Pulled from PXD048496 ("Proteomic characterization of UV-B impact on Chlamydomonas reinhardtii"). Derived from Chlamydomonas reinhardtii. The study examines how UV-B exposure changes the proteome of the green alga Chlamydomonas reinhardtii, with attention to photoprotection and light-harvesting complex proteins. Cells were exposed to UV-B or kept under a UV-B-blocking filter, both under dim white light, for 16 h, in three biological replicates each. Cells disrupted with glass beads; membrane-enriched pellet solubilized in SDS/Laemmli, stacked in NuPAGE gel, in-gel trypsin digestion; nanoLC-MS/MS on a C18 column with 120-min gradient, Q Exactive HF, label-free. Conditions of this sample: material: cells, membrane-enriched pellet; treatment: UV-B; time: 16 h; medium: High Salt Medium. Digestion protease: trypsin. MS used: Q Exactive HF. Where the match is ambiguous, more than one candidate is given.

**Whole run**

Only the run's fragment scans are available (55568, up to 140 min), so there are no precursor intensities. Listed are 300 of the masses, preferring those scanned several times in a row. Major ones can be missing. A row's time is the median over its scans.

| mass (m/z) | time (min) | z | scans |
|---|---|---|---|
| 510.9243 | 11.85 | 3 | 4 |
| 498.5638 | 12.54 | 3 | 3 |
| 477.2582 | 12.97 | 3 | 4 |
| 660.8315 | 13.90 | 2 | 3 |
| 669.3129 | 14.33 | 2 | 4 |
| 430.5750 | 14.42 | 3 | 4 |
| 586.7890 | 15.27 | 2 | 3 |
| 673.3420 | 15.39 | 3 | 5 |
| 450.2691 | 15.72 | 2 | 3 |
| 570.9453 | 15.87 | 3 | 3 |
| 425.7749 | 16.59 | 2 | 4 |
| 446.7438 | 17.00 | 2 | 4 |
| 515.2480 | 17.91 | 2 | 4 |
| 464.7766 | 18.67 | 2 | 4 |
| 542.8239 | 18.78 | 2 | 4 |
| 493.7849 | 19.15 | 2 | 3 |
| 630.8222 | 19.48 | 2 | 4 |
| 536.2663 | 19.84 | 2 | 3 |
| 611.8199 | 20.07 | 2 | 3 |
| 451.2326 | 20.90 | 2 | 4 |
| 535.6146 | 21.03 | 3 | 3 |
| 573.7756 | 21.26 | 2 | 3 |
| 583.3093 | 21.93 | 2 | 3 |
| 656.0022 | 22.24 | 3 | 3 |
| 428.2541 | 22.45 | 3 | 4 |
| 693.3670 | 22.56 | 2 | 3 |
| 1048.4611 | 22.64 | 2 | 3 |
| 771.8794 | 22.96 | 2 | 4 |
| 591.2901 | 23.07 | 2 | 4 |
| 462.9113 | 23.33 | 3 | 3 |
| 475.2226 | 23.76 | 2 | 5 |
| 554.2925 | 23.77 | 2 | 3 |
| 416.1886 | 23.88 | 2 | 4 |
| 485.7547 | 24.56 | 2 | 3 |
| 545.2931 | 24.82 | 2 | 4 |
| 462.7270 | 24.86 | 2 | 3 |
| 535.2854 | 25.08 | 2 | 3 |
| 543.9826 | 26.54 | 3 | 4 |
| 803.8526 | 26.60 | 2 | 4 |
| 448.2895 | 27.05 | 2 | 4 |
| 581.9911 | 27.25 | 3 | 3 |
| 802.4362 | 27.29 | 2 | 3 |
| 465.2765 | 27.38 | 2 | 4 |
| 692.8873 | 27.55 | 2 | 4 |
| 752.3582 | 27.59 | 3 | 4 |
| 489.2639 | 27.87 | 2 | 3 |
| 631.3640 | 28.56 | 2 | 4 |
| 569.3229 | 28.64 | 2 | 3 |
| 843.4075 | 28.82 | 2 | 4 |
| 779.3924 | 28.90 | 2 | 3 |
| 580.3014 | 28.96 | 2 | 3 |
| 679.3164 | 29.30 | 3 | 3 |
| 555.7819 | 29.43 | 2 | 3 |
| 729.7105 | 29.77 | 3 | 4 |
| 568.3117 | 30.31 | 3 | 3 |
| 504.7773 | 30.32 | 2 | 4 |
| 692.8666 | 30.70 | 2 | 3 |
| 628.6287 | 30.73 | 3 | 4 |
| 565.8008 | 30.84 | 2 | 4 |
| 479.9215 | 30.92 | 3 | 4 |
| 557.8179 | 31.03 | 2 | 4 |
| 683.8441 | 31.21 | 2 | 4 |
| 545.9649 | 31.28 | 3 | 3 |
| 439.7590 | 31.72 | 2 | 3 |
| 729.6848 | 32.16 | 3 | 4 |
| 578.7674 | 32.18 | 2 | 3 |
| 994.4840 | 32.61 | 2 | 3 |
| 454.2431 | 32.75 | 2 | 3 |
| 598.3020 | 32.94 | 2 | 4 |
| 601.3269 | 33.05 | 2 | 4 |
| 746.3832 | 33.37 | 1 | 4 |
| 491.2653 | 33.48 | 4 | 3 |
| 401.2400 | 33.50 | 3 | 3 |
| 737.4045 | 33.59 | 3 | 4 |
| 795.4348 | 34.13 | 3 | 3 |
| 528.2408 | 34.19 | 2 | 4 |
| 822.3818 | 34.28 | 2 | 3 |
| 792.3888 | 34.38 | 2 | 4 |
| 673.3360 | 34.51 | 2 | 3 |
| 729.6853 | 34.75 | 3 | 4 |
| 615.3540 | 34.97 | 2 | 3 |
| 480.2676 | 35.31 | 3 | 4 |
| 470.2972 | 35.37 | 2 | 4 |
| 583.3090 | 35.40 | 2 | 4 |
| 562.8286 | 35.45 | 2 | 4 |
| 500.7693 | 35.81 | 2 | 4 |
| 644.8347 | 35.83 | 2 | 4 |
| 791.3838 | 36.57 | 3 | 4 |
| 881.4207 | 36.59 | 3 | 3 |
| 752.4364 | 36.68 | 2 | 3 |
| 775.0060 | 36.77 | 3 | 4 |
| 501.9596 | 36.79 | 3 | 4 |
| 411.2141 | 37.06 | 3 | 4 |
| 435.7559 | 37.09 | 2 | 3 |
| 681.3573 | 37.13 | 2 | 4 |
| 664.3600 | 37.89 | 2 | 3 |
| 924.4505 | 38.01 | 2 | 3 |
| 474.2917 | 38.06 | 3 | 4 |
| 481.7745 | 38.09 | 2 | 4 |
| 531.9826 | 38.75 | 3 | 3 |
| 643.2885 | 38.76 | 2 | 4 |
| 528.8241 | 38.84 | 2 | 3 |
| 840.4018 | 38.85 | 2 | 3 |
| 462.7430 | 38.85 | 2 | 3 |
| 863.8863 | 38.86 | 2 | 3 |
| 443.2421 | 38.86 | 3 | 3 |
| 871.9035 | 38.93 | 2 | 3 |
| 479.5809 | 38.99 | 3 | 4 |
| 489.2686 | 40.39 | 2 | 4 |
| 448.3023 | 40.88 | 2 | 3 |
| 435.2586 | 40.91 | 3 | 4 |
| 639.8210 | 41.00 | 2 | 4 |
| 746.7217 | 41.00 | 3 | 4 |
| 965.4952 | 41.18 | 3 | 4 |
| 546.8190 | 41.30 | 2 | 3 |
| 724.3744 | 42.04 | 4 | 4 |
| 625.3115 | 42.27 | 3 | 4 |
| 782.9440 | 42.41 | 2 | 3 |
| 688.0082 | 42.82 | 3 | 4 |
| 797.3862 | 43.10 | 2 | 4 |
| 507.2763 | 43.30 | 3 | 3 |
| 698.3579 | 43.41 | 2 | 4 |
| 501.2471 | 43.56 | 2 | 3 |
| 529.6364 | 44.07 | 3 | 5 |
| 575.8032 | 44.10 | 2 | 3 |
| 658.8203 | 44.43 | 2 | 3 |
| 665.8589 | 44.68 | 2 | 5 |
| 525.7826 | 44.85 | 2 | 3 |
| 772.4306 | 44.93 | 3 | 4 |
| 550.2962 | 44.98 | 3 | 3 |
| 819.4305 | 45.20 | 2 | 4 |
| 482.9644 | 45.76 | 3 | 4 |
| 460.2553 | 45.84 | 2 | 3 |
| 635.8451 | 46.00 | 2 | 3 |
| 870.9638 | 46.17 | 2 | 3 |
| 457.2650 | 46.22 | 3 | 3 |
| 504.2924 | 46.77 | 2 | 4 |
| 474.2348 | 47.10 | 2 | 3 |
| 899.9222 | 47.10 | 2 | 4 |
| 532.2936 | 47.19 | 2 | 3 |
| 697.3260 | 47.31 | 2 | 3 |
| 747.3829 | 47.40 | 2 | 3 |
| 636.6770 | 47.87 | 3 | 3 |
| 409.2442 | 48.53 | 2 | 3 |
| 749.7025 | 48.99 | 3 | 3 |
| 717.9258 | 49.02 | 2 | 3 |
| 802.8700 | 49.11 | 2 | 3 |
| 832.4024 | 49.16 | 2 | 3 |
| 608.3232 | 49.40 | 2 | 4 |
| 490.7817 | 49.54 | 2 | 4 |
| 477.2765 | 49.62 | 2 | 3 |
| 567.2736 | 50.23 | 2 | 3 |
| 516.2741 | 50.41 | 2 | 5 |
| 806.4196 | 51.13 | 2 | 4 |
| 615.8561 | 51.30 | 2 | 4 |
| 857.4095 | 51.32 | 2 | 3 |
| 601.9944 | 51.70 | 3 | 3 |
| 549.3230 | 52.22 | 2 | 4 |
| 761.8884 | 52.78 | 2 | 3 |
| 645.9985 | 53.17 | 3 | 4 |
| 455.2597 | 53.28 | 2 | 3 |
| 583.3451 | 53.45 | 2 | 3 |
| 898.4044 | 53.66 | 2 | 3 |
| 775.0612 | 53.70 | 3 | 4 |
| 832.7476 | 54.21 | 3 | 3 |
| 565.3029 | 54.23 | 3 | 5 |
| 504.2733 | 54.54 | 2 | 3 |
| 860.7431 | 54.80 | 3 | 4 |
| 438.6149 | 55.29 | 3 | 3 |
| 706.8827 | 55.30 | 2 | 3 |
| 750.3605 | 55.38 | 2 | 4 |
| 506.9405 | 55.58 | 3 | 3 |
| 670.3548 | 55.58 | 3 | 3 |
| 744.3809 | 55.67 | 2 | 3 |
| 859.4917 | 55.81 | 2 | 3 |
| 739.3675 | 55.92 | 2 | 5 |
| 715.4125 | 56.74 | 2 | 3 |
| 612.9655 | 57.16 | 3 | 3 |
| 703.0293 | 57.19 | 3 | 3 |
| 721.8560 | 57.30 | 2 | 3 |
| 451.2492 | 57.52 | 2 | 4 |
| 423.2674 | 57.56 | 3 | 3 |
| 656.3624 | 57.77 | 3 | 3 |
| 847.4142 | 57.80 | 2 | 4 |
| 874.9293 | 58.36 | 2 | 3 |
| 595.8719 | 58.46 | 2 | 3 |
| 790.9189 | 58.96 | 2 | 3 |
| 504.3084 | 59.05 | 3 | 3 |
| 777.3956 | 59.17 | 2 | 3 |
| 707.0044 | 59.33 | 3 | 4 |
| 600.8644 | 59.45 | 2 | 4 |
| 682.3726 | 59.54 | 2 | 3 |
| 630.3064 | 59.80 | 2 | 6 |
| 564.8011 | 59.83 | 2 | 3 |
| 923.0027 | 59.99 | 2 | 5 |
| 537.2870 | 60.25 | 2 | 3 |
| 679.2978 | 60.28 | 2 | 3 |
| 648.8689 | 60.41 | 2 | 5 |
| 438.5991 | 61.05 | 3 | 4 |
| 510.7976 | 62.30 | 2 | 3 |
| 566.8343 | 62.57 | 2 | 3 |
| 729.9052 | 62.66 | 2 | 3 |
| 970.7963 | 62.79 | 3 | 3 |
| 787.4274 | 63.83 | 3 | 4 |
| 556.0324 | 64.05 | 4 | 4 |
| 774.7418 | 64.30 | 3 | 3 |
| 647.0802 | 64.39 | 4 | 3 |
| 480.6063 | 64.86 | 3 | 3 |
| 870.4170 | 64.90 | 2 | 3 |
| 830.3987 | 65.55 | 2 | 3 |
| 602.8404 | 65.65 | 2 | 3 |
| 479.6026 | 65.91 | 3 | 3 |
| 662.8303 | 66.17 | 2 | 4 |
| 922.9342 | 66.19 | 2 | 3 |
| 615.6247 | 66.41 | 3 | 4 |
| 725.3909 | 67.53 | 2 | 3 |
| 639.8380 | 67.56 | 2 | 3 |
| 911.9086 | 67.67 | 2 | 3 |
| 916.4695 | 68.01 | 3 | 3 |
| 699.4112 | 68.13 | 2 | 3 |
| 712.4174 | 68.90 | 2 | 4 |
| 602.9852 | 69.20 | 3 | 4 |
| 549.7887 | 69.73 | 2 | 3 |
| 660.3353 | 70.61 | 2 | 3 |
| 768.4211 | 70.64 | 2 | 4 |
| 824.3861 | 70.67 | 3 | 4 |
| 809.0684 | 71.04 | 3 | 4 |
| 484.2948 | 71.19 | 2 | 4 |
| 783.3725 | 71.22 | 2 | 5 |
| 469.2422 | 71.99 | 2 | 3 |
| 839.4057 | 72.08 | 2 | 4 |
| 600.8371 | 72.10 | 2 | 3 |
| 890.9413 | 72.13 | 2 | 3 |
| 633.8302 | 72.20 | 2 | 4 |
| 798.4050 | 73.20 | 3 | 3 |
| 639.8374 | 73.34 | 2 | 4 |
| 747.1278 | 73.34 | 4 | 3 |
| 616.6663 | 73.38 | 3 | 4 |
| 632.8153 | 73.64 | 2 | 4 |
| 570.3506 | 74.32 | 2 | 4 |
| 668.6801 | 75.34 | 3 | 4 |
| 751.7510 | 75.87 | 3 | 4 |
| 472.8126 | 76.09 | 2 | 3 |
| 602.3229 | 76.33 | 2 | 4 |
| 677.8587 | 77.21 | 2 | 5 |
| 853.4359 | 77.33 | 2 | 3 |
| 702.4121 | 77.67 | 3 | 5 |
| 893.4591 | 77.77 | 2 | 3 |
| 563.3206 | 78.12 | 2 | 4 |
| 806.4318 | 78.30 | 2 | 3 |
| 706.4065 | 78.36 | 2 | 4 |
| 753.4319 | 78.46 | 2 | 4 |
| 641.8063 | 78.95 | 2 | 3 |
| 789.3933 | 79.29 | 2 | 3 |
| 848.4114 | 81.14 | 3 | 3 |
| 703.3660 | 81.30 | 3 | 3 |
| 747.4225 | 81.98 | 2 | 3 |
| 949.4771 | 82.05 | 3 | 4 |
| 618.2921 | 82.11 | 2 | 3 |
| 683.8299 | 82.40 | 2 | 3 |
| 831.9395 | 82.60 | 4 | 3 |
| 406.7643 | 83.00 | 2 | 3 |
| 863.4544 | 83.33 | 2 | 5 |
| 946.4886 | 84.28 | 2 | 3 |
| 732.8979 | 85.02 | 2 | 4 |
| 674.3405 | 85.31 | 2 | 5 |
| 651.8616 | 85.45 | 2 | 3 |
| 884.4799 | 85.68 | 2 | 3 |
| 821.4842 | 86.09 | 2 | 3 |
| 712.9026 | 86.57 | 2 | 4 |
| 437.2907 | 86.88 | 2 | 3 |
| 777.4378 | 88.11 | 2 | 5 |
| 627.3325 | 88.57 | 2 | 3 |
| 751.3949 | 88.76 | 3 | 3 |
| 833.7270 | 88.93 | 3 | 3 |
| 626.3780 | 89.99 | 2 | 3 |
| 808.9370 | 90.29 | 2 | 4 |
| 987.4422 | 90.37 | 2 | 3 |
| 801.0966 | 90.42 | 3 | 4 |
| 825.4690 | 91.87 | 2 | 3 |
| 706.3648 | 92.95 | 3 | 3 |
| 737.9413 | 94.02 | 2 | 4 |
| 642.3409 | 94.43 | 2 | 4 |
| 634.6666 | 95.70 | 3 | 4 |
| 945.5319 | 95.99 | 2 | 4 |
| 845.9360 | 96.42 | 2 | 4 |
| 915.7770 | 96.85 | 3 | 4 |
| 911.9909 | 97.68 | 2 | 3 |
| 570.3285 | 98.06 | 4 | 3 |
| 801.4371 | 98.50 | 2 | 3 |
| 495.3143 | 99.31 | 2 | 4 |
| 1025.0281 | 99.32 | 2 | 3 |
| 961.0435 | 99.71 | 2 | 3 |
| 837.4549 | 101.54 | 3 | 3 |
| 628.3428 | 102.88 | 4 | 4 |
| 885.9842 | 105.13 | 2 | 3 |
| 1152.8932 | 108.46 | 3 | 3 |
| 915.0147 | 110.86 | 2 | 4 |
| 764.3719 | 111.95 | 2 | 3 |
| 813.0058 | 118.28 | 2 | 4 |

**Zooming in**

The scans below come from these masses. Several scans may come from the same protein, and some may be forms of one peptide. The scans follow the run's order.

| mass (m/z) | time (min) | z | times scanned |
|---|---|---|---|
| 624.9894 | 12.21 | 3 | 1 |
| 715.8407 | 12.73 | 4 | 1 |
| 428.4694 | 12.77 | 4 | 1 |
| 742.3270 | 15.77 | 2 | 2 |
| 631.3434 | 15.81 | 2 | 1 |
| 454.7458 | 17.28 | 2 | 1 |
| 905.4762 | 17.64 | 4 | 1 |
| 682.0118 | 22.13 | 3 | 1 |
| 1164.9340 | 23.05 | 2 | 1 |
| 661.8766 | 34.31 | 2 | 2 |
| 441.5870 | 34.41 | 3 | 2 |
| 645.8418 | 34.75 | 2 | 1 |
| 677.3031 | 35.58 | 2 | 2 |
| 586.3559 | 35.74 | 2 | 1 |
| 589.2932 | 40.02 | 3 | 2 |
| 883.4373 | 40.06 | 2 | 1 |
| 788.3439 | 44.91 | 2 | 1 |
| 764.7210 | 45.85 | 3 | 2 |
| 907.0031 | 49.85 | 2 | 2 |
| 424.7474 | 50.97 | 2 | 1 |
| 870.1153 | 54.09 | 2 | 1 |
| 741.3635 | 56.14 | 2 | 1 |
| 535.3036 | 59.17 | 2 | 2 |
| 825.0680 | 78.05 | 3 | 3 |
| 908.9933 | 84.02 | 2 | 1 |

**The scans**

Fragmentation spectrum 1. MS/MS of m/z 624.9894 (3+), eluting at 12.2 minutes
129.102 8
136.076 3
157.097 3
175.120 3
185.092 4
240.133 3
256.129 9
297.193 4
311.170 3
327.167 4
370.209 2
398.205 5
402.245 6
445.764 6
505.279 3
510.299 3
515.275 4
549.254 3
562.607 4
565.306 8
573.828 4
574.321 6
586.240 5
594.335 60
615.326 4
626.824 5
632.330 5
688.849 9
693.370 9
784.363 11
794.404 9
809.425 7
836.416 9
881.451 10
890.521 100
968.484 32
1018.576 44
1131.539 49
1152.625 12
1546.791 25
Top hit: SPAAAVDDGAGAPAKPGPAPR (almost certain)
From: Ribosomal RNA small subunit methyltransferase G (CHLRE_09g394584v5, A0A2K3DEF6)
Peaks accounted for: 890.521 y9, 594.335 y6, 1018.576 y11, 1546.791 y17, 784.363 b9, 256.129 b3, 688.849 b16++, 836.416 y19-NH3++, 565.306 y13-NH3++, 809.425 y18++, 445.764 y9++, 398.205 b5, 297.193 internal-PAK, 185.092 b2, 573.828 y13++, 327.167 b4, 157.097 a2, 175.120 y1, 240.133 internal-PAA, 311.170 internal-PAAA, 370.209 a5

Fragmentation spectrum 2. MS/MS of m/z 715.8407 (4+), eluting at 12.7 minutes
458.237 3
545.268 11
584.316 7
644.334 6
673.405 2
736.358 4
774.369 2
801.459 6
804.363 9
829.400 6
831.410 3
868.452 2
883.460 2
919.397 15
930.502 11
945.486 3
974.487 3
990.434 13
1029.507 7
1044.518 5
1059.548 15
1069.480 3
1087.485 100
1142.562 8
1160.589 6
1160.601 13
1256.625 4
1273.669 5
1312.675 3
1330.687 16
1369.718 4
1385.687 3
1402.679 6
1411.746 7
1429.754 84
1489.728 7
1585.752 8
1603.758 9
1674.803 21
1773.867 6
Top hit: KKEEATGSAAATEGASNAVPADC[+57.0215]VSPEGR (highly likely)
From: MEKHLA domain-containing protein (CHLRE_03g186000v5, A0A2K3DY23)
Peaks accounted for: 1087.485 y10, 1674.803 b18, 919.397 y8, 990.434 y9, 545.268 y5, 804.363 y7, 1603.758 b17, 1585.752 b17-H2O, 1489.728 b16, 644.334 y6, 1773.867 b19, 829.400 b18-NH3++, 1402.679 b15, 1044.518 b11, 736.358 b16-H2O++, 1256.625 b13-H2O, 458.237 y4, 831.410 b8, 1069.480 y10-H2O

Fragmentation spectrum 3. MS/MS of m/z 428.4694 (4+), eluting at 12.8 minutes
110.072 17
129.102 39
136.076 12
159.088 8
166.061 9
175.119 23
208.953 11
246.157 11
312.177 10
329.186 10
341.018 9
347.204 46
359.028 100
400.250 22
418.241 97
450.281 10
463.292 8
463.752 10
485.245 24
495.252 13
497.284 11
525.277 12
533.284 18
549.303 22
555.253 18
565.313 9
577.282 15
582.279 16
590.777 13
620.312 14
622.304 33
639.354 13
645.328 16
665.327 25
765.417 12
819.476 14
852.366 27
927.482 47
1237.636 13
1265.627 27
Top hit: [+27.9949]-HWKENEKEAIATAR (highly likely)
From: Uncharacterized protein (CHLRE_01g026600v5, A8HQ77)
Peaks accounted for: 418.241 y4, 347.204 y3, 852.366 b6, 175.119 y1, 555.253 b8++, 110.072 imm(H), 590.777 b9++, 246.157 y2, 166.061 b1

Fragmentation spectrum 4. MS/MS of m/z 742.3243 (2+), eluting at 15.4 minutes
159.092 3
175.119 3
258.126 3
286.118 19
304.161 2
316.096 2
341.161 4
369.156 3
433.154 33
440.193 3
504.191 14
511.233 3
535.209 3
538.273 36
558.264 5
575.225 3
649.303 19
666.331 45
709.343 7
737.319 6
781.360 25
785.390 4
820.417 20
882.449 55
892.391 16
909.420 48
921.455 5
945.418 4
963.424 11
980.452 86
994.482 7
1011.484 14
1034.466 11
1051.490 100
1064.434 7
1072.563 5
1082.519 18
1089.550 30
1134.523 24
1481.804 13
Top hit: [+27.9949]-AWM[+15.9949]AAQDQPHER (highly likely)
From: Photosystem II D2 protein (psbD, P06007)
Peaks accounted for: 1051.490 y9, 980.452 y8, 909.420 y7, 666.331 y5, 538.273 y4, 433.154 b3, 781.360 y6, 1134.523 y10-CH4SO, 649.303 y5-NH3, 286.118 b2, 892.391 y7-NH3, 504.191 b4, 1034.466 y9-NH3, 963.424 y8-NH3, 440.193 b4-CH4SO, 511.233 b5-CH4SO, 175.119 y1, 258.126 a2, 369.156 b3-CH4SO, 159.092 imm(W), 575.225 b5, 304.161 y2

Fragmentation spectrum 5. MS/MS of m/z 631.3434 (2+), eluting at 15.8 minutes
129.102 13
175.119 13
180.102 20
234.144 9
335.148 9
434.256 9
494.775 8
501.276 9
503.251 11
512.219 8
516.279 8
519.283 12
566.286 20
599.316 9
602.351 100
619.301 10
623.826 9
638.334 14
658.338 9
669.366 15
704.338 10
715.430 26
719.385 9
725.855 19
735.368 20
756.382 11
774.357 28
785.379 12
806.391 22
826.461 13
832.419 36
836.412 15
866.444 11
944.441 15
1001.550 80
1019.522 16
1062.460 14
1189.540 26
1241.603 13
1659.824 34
Top hit: LM[+15.9949]GTQLPATVSK (highly likely)
From: Uncharacterized protein (CHLRE_03g182900v5, A8JH74)
Peaks accounted for: 602.351 y6, 1001.550 y10, 715.430 y7, 566.286 y11-NH3++, 129.102 y1-H2O, 826.461 y8-NH3, 501.276 y10++, 434.256 y4, 234.144 y2

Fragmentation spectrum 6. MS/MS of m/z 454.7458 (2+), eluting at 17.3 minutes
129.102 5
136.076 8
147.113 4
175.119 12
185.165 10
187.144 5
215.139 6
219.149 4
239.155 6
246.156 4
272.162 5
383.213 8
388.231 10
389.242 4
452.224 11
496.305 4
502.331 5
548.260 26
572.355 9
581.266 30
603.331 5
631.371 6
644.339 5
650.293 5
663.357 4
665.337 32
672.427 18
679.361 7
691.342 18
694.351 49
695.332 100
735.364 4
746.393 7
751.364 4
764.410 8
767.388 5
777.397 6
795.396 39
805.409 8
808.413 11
Top hit: LTLEYNR (almost certain)
From: F-ATPase gamma subunit (CHLRE_15g635850v5, A0A2K3CWG2)
Peaks accounted for: 694.351 y5, 795.396 y6, 581.266 y4, 175.119 y1, 452.224 y3, 136.076 imm(Y), 215.139 b2, 187.144 a2

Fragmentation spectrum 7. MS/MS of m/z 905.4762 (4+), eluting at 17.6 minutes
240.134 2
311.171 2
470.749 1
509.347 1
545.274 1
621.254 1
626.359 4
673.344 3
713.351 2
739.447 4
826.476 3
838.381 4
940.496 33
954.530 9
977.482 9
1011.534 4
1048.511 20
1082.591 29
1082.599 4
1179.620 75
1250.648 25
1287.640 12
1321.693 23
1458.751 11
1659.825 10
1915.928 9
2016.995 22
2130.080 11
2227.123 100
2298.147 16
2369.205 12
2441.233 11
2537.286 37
Top hit: KLQAGQLSQQPAAAPITGAQGGSHAAPAAPAVQNQQR (almost certain)
From: Uncharacterized protein (CHLRE_06g262850v5, A8HX77)
Peaks accounted for: 2227.123 y23, 1179.620 y11, 2537.286 b27, 940.496 y8, 1082.591 y10, 1250.648 y12, 1321.693 y13, 2016.995 y21, 2298.147 y24, 2369.205 b25, 2130.080 y22, 1458.751 y14, 1659.825 y17, 954.530 b9, 1915.928 y20, 1011.534 y9, 739.447 b7, 1082.599 b10, 626.359 b6, 673.344 y5, 826.476 b8, 240.134 internal-PAA, 311.171 internal-PAAA, 470.749 y8++, 545.274 y4

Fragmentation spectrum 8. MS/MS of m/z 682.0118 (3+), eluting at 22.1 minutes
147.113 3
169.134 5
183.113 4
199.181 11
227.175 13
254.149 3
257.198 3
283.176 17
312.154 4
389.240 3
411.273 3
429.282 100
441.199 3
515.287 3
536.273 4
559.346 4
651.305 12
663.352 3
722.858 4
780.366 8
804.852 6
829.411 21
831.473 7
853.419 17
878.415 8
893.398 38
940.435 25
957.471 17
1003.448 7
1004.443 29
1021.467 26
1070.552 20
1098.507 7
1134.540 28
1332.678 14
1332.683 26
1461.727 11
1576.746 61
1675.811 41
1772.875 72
Top hit: LSAPVDESAQTDRDGLLEK (highly likely)
From: MEKHLA domain-containing protein (CHLRE_03g186000v5, A0A2K3DY23)
Peaks accounted for: 1772.875 y16, 1576.746 y14, 1675.811 y15, 829.411 y15-H2O++, 1332.678 y12, 1461.727 y13, 780.366 y14-NH3++, 559.346 y5, 183.113 b2-H2O, 722.858 y13-NH3++, 312.154 internal-PVD, 254.149 b3-H2O, 441.199 internal-PVDE, 389.240 y3, 147.113 y1

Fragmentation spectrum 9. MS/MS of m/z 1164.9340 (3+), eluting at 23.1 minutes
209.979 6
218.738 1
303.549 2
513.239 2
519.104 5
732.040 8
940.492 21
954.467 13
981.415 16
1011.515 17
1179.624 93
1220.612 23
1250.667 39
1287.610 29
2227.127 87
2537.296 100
Top hit: LQAGQLSQQPAAAPITGAQGGSHAAPAAPAVQNQQR as its M+2 isotope (about even)
From: Uncharacterized protein (CHLRE_06g262850v5, A8HX77), if the peptide is right
Peaks accounted for: 2537.296 y27, 1179.624 y11, 2227.127 y23, 1250.667 y12, 1220.612 y26++, 940.492 y8, 1011.515 y9

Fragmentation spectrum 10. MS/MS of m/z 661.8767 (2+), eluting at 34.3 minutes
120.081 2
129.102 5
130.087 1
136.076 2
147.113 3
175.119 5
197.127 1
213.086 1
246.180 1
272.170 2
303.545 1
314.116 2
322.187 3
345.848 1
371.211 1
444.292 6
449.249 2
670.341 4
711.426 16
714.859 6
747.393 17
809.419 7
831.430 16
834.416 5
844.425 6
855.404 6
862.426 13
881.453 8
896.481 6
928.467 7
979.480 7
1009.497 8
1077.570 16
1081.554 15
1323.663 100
Top hit: KLGQFQEFVVK (almost certain)
From: acetyl-CoA carboxytransferase (CHLRE_12g519100v5, A8J646)
Peaks accounted for: 831.430 b7, 1077.570 b9, 1081.554 y9, 896.481 y7, 129.102 y1-H2O, 147.113 y1, 120.081 imm(F), 130.087 y1-NH3, 246.180 y2

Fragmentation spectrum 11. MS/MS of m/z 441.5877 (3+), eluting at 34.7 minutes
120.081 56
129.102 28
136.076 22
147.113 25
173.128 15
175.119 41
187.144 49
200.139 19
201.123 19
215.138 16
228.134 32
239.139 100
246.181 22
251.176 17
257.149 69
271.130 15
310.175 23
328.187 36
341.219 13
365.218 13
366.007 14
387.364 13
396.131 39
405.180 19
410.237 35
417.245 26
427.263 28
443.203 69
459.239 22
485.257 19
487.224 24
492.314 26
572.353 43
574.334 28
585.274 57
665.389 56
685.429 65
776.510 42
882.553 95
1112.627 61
Top hit: KLGQFQEFVVK (almost certain)
From: acetyl-CoA carboxytransferase (CHLRE_12g519100v5, A8J646)
Peaks accounted for: 120.081 imm(F), 410.237 b4-NH3, 427.263 b4, 574.334 b5, 129.102 y1-H2O, 492.314 y4, 147.113 y1, 246.181 y2, 173.128 y3++

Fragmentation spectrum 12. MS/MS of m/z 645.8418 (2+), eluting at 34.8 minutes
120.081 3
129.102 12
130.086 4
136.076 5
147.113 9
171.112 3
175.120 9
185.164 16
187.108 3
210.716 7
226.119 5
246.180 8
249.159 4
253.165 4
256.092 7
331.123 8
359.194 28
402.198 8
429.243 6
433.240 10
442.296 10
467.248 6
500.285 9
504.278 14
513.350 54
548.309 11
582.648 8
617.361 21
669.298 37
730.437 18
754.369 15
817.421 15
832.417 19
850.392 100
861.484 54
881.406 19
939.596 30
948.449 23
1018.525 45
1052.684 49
Top hit: DSAGVMILAAQSK (almost certain)
From: FAS1 domain-containing protein (CHLRE_06g278170v5, A0A2K3DP33)
Peaks accounted for: 861.484 y8, 617.361 y6, 730.437 y7, 504.278 y5, 129.102 y1-H2O, 433.240 y4, 500.285 y10-H2O++, 147.113 y1, 331.123 b4, 256.092 b3-H2O, 130.086 y1-NH3
Probably co-isolated: LVSGGTDNHIVLVDLRPK (3+), giving 513.350 y4, 881.406 b9, 939.596 y8, 1052.684 y9

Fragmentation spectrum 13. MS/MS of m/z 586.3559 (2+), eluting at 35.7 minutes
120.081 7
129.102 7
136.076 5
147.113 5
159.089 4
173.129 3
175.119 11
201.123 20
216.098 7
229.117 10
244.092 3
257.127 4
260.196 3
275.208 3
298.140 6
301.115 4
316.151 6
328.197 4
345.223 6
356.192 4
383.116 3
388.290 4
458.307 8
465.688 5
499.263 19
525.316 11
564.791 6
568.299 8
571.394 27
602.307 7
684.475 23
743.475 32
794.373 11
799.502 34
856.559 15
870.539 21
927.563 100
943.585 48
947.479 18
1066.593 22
Top hit: DLSIANAVLKK (almost certain)
From: FAS1 domain-containing protein (CHLRE_06g278170v5, A0A2K3DP33)
Peaks accounted for: 943.585 y9, 743.475 y7, 201.123 a2, 856.559 y8, 229.117 b2, 129.102 y1-H2O, 298.140 b3-H2O, 316.151 b3, 147.113 y1, 356.192 internal-ANAV, 388.290 y3, 275.208 y2

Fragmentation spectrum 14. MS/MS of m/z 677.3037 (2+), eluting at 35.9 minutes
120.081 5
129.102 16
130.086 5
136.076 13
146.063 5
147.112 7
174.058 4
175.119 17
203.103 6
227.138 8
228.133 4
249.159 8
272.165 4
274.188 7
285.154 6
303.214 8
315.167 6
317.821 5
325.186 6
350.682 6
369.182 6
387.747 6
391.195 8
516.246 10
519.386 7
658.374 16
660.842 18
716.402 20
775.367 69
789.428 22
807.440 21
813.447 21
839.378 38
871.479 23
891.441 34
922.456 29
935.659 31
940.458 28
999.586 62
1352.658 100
Top hit: [+42.0106]-MEEDFDREIK (highly likely)
From: Uncharacterized protein (CHLRE_06g262850v5, A8HX77)
Peaks accounted for: 922.456 y7, 789.428 y6-H2O, 807.440 y6, 129.102 y1-H2O, 147.112 y1, 146.063 a1, 120.081 imm(F), 130.086 y1-NH3, 174.058 b1

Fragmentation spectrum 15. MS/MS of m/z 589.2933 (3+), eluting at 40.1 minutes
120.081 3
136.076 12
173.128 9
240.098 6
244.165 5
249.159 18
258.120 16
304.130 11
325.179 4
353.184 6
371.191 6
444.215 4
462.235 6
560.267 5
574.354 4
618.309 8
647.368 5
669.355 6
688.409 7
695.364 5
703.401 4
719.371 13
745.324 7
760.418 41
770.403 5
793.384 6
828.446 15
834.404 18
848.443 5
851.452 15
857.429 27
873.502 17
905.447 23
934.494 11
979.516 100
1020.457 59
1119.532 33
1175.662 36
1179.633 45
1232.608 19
Top hit: YIEQLVDADEKWEK (almost certain)
From: acetyl-CoA carboxytransferase (CHLRE_12g519100v5, A8J646)
Peaks accounted for: 1020.457 y8, 1119.532 y9, 905.447 y7, 1232.608 y10, 249.159 a2, 834.404 y6, 719.371 y5, 136.076 imm(Y), 462.235 y3, 793.384 y13-NH3++, 371.191 internal-IEQ, 353.184 internal-IEQ-H2O, 560.267 y9++, 444.215 y3-H2O

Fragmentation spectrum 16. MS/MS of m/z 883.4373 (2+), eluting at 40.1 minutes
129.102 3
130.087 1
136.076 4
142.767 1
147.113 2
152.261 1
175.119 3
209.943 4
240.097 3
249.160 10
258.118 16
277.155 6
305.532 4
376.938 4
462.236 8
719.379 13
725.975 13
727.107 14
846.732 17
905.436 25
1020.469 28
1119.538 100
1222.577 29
The same neutral mass as scan 15, in a different charge state and at about the same time. Recurring here: that scan's y3, y5, y7, y8 and y9.
Top hit: YIEQLVDADEKWEK (almost certain)
From: acetyl-CoA carboxytransferase (CHLRE_12g519100v5, A8J646)
Peaks accounted for: 1119.538 y9, 1020.469 y8, 905.436 y7, 719.379 y5, 249.160 a2, 462.236 y3, 277.155 b2, 136.076 imm(Y), 129.102 y1-H2O, 147.113 y1, 130.087 y1-NH3

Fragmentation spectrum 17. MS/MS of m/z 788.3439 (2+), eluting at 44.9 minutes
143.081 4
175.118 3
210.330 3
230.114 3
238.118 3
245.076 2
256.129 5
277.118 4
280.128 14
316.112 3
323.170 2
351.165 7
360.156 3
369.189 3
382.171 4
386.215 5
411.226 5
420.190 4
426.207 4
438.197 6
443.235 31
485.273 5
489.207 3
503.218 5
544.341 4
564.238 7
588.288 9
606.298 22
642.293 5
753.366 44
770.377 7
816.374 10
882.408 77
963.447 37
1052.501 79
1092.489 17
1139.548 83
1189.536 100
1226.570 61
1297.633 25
Top hit: AAEDPEFET[+27.9949]FYTK (highly likely)
From: Photosystem II D2 protein (psbD, P06007)
Peaks accounted for: 1189.536 y9, 963.447 y7, 1092.489 y8, 816.374 y6, 411.226 y3, 143.081 b2, 316.112 internal-AED

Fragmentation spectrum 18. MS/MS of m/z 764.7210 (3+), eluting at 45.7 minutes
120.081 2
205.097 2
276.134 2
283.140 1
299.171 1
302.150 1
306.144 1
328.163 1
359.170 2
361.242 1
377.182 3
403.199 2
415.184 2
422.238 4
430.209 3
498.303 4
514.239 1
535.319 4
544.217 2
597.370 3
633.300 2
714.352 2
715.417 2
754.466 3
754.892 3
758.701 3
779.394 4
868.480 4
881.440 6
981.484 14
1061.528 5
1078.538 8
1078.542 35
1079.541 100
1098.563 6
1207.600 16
Top hit: IGQAAVFSQYETEDGVVHTIK (highly likely)
From: MEKHLA domain-containing protein (CHLRE_03g186000v5, A0A2K3DY23)
Peaks accounted for: 1098.563 y10, 1061.528 y19++, 498.303 y4, 868.480 y8, 597.370 y5, 120.081 imm(F), 361.242 y3, 299.171 b3

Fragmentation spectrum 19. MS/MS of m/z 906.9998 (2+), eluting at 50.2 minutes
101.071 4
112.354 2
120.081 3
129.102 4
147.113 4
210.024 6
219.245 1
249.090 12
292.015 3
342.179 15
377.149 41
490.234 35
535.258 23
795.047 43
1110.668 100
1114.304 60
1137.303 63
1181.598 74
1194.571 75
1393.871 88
Top hit: TM[+15.9949]QIVNPEGQLVAVAVK (highly likely)
From: Uncharacterized protein (CHLRE_03g206750v5, A0A2K3DYY4)
Peaks accounted for: 377.149 b3, 490.234 b4, 249.090 b2, 129.102 y1-H2O, 101.071 imm(Q), 147.113 y1

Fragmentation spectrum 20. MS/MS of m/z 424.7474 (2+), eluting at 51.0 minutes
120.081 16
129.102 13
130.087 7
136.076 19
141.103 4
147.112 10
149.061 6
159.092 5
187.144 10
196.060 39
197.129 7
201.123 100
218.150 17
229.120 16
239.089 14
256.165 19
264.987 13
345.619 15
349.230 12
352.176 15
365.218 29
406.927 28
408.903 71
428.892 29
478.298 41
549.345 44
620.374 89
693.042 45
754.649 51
Top hit: DLAAIFAK (almost certain)
From: Uncharacterized protein (CHLRE_02g092350v5, A8I9D0)
Peaks accounted for: 201.123 a2, 620.374 y6, 549.345 y5, 478.298 y4, 365.218 y3, 256.165 internal-LAA, 218.150 y2, 229.120 b2, 120.081 imm(F), 129.102 y1-H2O, 147.112 y1, 130.087 y1-NH3

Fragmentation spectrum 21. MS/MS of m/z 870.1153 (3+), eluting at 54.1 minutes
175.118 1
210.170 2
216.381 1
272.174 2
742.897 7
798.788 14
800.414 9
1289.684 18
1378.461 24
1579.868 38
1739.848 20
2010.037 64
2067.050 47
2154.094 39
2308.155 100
Top hit: LWGPSGPAELDLSRPAATAAASANAGR as its M+1 isotope (highly likely)
From: Major facilitator superfamily (MFS) profile domain-containing protein (CHLRE_03g206800v5, A8IX73)
Peaks accounted for: 2308.155 y25, 2010.037 y21, 2067.050 y22, 2154.094 y23, 800.414 y17++, 742.897 y16++, 272.174 a2, 175.118 y1

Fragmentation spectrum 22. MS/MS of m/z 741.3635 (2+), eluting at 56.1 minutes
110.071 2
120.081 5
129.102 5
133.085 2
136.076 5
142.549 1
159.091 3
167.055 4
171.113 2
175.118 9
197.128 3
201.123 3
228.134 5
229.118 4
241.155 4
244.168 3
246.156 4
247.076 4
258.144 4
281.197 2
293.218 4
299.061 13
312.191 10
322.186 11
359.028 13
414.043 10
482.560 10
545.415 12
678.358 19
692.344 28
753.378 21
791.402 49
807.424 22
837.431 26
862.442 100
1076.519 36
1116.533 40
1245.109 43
Top hit: SGIM[+15.9949]DVAVSMVEAR as its M+1 isotope (almost certain)
From: acetyl-CoA carboxytransferase (CHLRE_12g519100v5, A8J646)
Peaks accounted for: 862.442 y8, 791.402 y7, 1076.519 y10, 692.344 y6, 175.118 y1, 258.144 b3, 229.118 internal-VE, 246.156 y2, 201.123 internal-VE-CO, 171.113 internal-GI

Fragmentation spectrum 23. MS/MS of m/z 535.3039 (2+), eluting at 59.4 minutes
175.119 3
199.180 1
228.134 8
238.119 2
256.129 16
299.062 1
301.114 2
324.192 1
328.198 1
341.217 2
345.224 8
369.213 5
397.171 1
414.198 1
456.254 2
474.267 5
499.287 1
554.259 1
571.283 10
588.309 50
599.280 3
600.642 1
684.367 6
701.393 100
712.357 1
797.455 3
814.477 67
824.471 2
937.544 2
Top hit: [+27.9949]-NILLNEGIR (highly likely)
From: Photosystem II D2 protein (psbD, P06007)
Peaks accounted for: 701.393 y6, 814.477 y7, 588.309 y5, 256.129 b2, 571.283 y5-NH3, 345.224 y3, 228.134 a2, 684.367 y6-NH3, 369.213 b3, 474.267 y4, 797.455 y7-NH3, 175.119 y1, 456.254 y4-H2O, 341.217 a3, 238.119 b2-H2O, 301.114 internal-NEG, 328.198 y3-NH3, 414.198 internal-LNEG

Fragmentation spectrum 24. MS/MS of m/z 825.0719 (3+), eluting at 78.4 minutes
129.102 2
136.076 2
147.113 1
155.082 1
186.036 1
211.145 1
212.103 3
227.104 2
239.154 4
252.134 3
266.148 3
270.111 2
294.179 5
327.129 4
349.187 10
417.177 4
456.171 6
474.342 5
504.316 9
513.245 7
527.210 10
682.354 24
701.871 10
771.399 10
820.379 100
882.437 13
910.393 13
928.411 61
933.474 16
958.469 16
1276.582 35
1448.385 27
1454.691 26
Top hit: TAGPDFGPNAPPATVFLPNDEAFK (about even)
From: FAS1 domain-containing protein (CHLRE_06g278170v5, A0A2K3DP33), if the peptide is right
Peaks accounted for: 820.379 y7, 928.411 b10, 1276.582 b14-H2O, 910.393 b10-H2O, 527.210 internal-PNDEA, 456.171 internal-PNDE, 294.179 y2, 327.129 internal-PND, 417.177 internal-GPDF, 266.148 internal-APP, 212.103 b3-H2O, 129.102 y1-H2O, 211.145 internal-LP, 147.113 y1, 155.082 b2-H2O

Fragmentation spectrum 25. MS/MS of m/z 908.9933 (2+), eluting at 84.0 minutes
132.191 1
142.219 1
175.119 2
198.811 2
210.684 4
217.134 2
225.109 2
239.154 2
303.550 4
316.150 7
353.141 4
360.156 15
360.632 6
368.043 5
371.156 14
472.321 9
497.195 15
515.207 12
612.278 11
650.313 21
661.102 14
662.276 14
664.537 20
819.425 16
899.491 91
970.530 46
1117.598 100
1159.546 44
Top hit: TDVIGTLFAPTNDAIIR (highly likely)
From: FAS1 domain-containing protein (CHLRE_06g278170v5, A0A2K3DP33)
Peaks accounted for: 1117.598 y10, 899.491 y8, 970.530 y9, 472.321 y4, 316.150 b3, 175.119 y1

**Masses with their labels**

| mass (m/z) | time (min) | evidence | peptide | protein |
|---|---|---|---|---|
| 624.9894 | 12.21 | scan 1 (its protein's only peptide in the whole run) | SPAAAVDDGAGAPAKPGPAPR | Ribosomal RNA small subunit methyltransferase G (A0A2K3DEF6) (rests on one peptide) |
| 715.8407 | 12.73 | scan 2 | KKEEATGSAAATEGASNAVPADC[+57.0215]VSPEGR | MEKHLA domain-containing protein (A0A2K3DY23) |
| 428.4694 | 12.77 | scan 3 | [+27.9949]-HWKENEKEAIATAR | Uncharacterized protein (A8HQ77) |
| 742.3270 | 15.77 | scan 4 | [+27.9949]-AWM[+15.9949]AAQDQPHER | psbD |
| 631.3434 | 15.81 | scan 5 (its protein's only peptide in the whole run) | LM[+15.9949]GTQLPATVSK | Uncharacterized protein (A8JH74) (rests on one peptide) |
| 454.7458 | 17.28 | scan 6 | LTLEYNR | F-ATPase gamma subunit (A0A2K3CWG2) |
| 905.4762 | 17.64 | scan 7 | KLQAGQLSQQPAAAPITGAQGGSHAAPAAPAVQNQQR | Uncharacterized protein (A8HX77) |
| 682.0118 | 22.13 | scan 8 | LSAPVDESAQTDRDGLLEK | MEKHLA domain-containing protein (A0A2K3DY23) |
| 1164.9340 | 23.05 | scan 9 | LQAGQLSQQPAAAPITGAQGGSHAAPAAPAVQNQQR as its M+2 isotope (only a guess) | Uncharacterized protein (A8HX77), if the peptide is right |
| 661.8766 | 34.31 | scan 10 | KLGQFQEFVVK | acetyl-CoA carboxytransferase (A8J646) |
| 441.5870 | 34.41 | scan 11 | KLGQFQEFVVK | acetyl-CoA carboxytransferase (A8J646) |
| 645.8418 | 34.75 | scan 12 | DSAGVMILAAQSK | FAS1 domain-containing protein (A0A2K3DP33) |
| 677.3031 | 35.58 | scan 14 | [+42.0106]-MEEDFDREIK | Uncharacterized protein (A8HX77) |
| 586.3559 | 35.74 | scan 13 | DLSIANAVLKK | FAS1 domain-containing protein (A0A2K3DP33) |
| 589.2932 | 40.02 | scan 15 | YIEQLVDADEKWEK | acetyl-CoA carboxytransferase (A8J646) |
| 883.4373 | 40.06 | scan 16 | YIEQLVDADEKWEK | acetyl-CoA carboxytransferase (A8J646) |
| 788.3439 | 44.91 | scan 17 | AAEDPEFET[+27.9949]FYTK | psbD |
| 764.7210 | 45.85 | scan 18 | IGQAAVFSQYETEDGVVHTIK | MEKHLA domain-containing protein (A0A2K3DY23) |
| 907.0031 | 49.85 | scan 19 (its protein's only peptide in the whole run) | TM[+15.9949]QIVNPEGQLVAVAVK | Uncharacterized protein (A0A2K3DYY4) (rests on one peptide) |
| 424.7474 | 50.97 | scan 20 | DLAAIFAK | Uncharacterized protein (A8I9D0) |
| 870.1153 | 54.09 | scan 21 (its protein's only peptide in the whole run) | LWGPSGPAELDLSRPAATAAASANAGR as its M+1 isotope | Major facilitator superfamily (MFS) profile domain-containing protein (A8IX73) (rests on one peptide) |
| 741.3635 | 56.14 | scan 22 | SGIM[+15.9949]DVAVSMVEAR as its M+1 isotope | acetyl-CoA carboxytransferase (A8J646) |
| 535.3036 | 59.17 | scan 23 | [+27.9949]-NILLNEGIR | psbD |
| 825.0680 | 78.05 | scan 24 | TAGPDFGPNAPPATVFLPNDEAFK (uncertain) | FAS1 domain-containing protein (A0A2K3DP33), if the peptide is right |
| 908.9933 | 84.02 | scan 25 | TDVIGTLFAPTNDAIIR | FAS1 domain-containing protein (A0A2K3DP33) |

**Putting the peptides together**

- Scans 2, 8 and 18: 3 peptides of MEKHLA domain-containing protein (CHLRE_03g186000v5, A0A2K3DY23). These scans cover residues 61-89, 167-185 and 225-245 of its 336 residues.
- Scans 4, 17 and 23: 3 peptides of Photosystem II D2 protein (psbD, P06007). These scans cover residues 305-338 of its 352 residues.
- Scans 7 and 14: 2 peptides of Uncharacterized protein (CHLRE_06g262850v5, A8HX77). These scans cover residues 1-10 and 173-209 of its 256 residues. Scan 9 may belong here too.
- Scans 10, 11, 15, 16 and 22: 3 peptides of acetyl-CoA carboxytransferase (CHLRE_12g519100v5, A8J646). These scans cover residues 379-389, 422-435 and 456-469 of its 498 residues.
- Scans 12, 13 and 25: 3 peptides of FAS1 domain-containing protein (CHLRE_06g278170v5, A0A2K3DP33). These scans cover residues 65-75, 159-171 and 239-255 of its 1299 residues. Scan 24 may belong here too.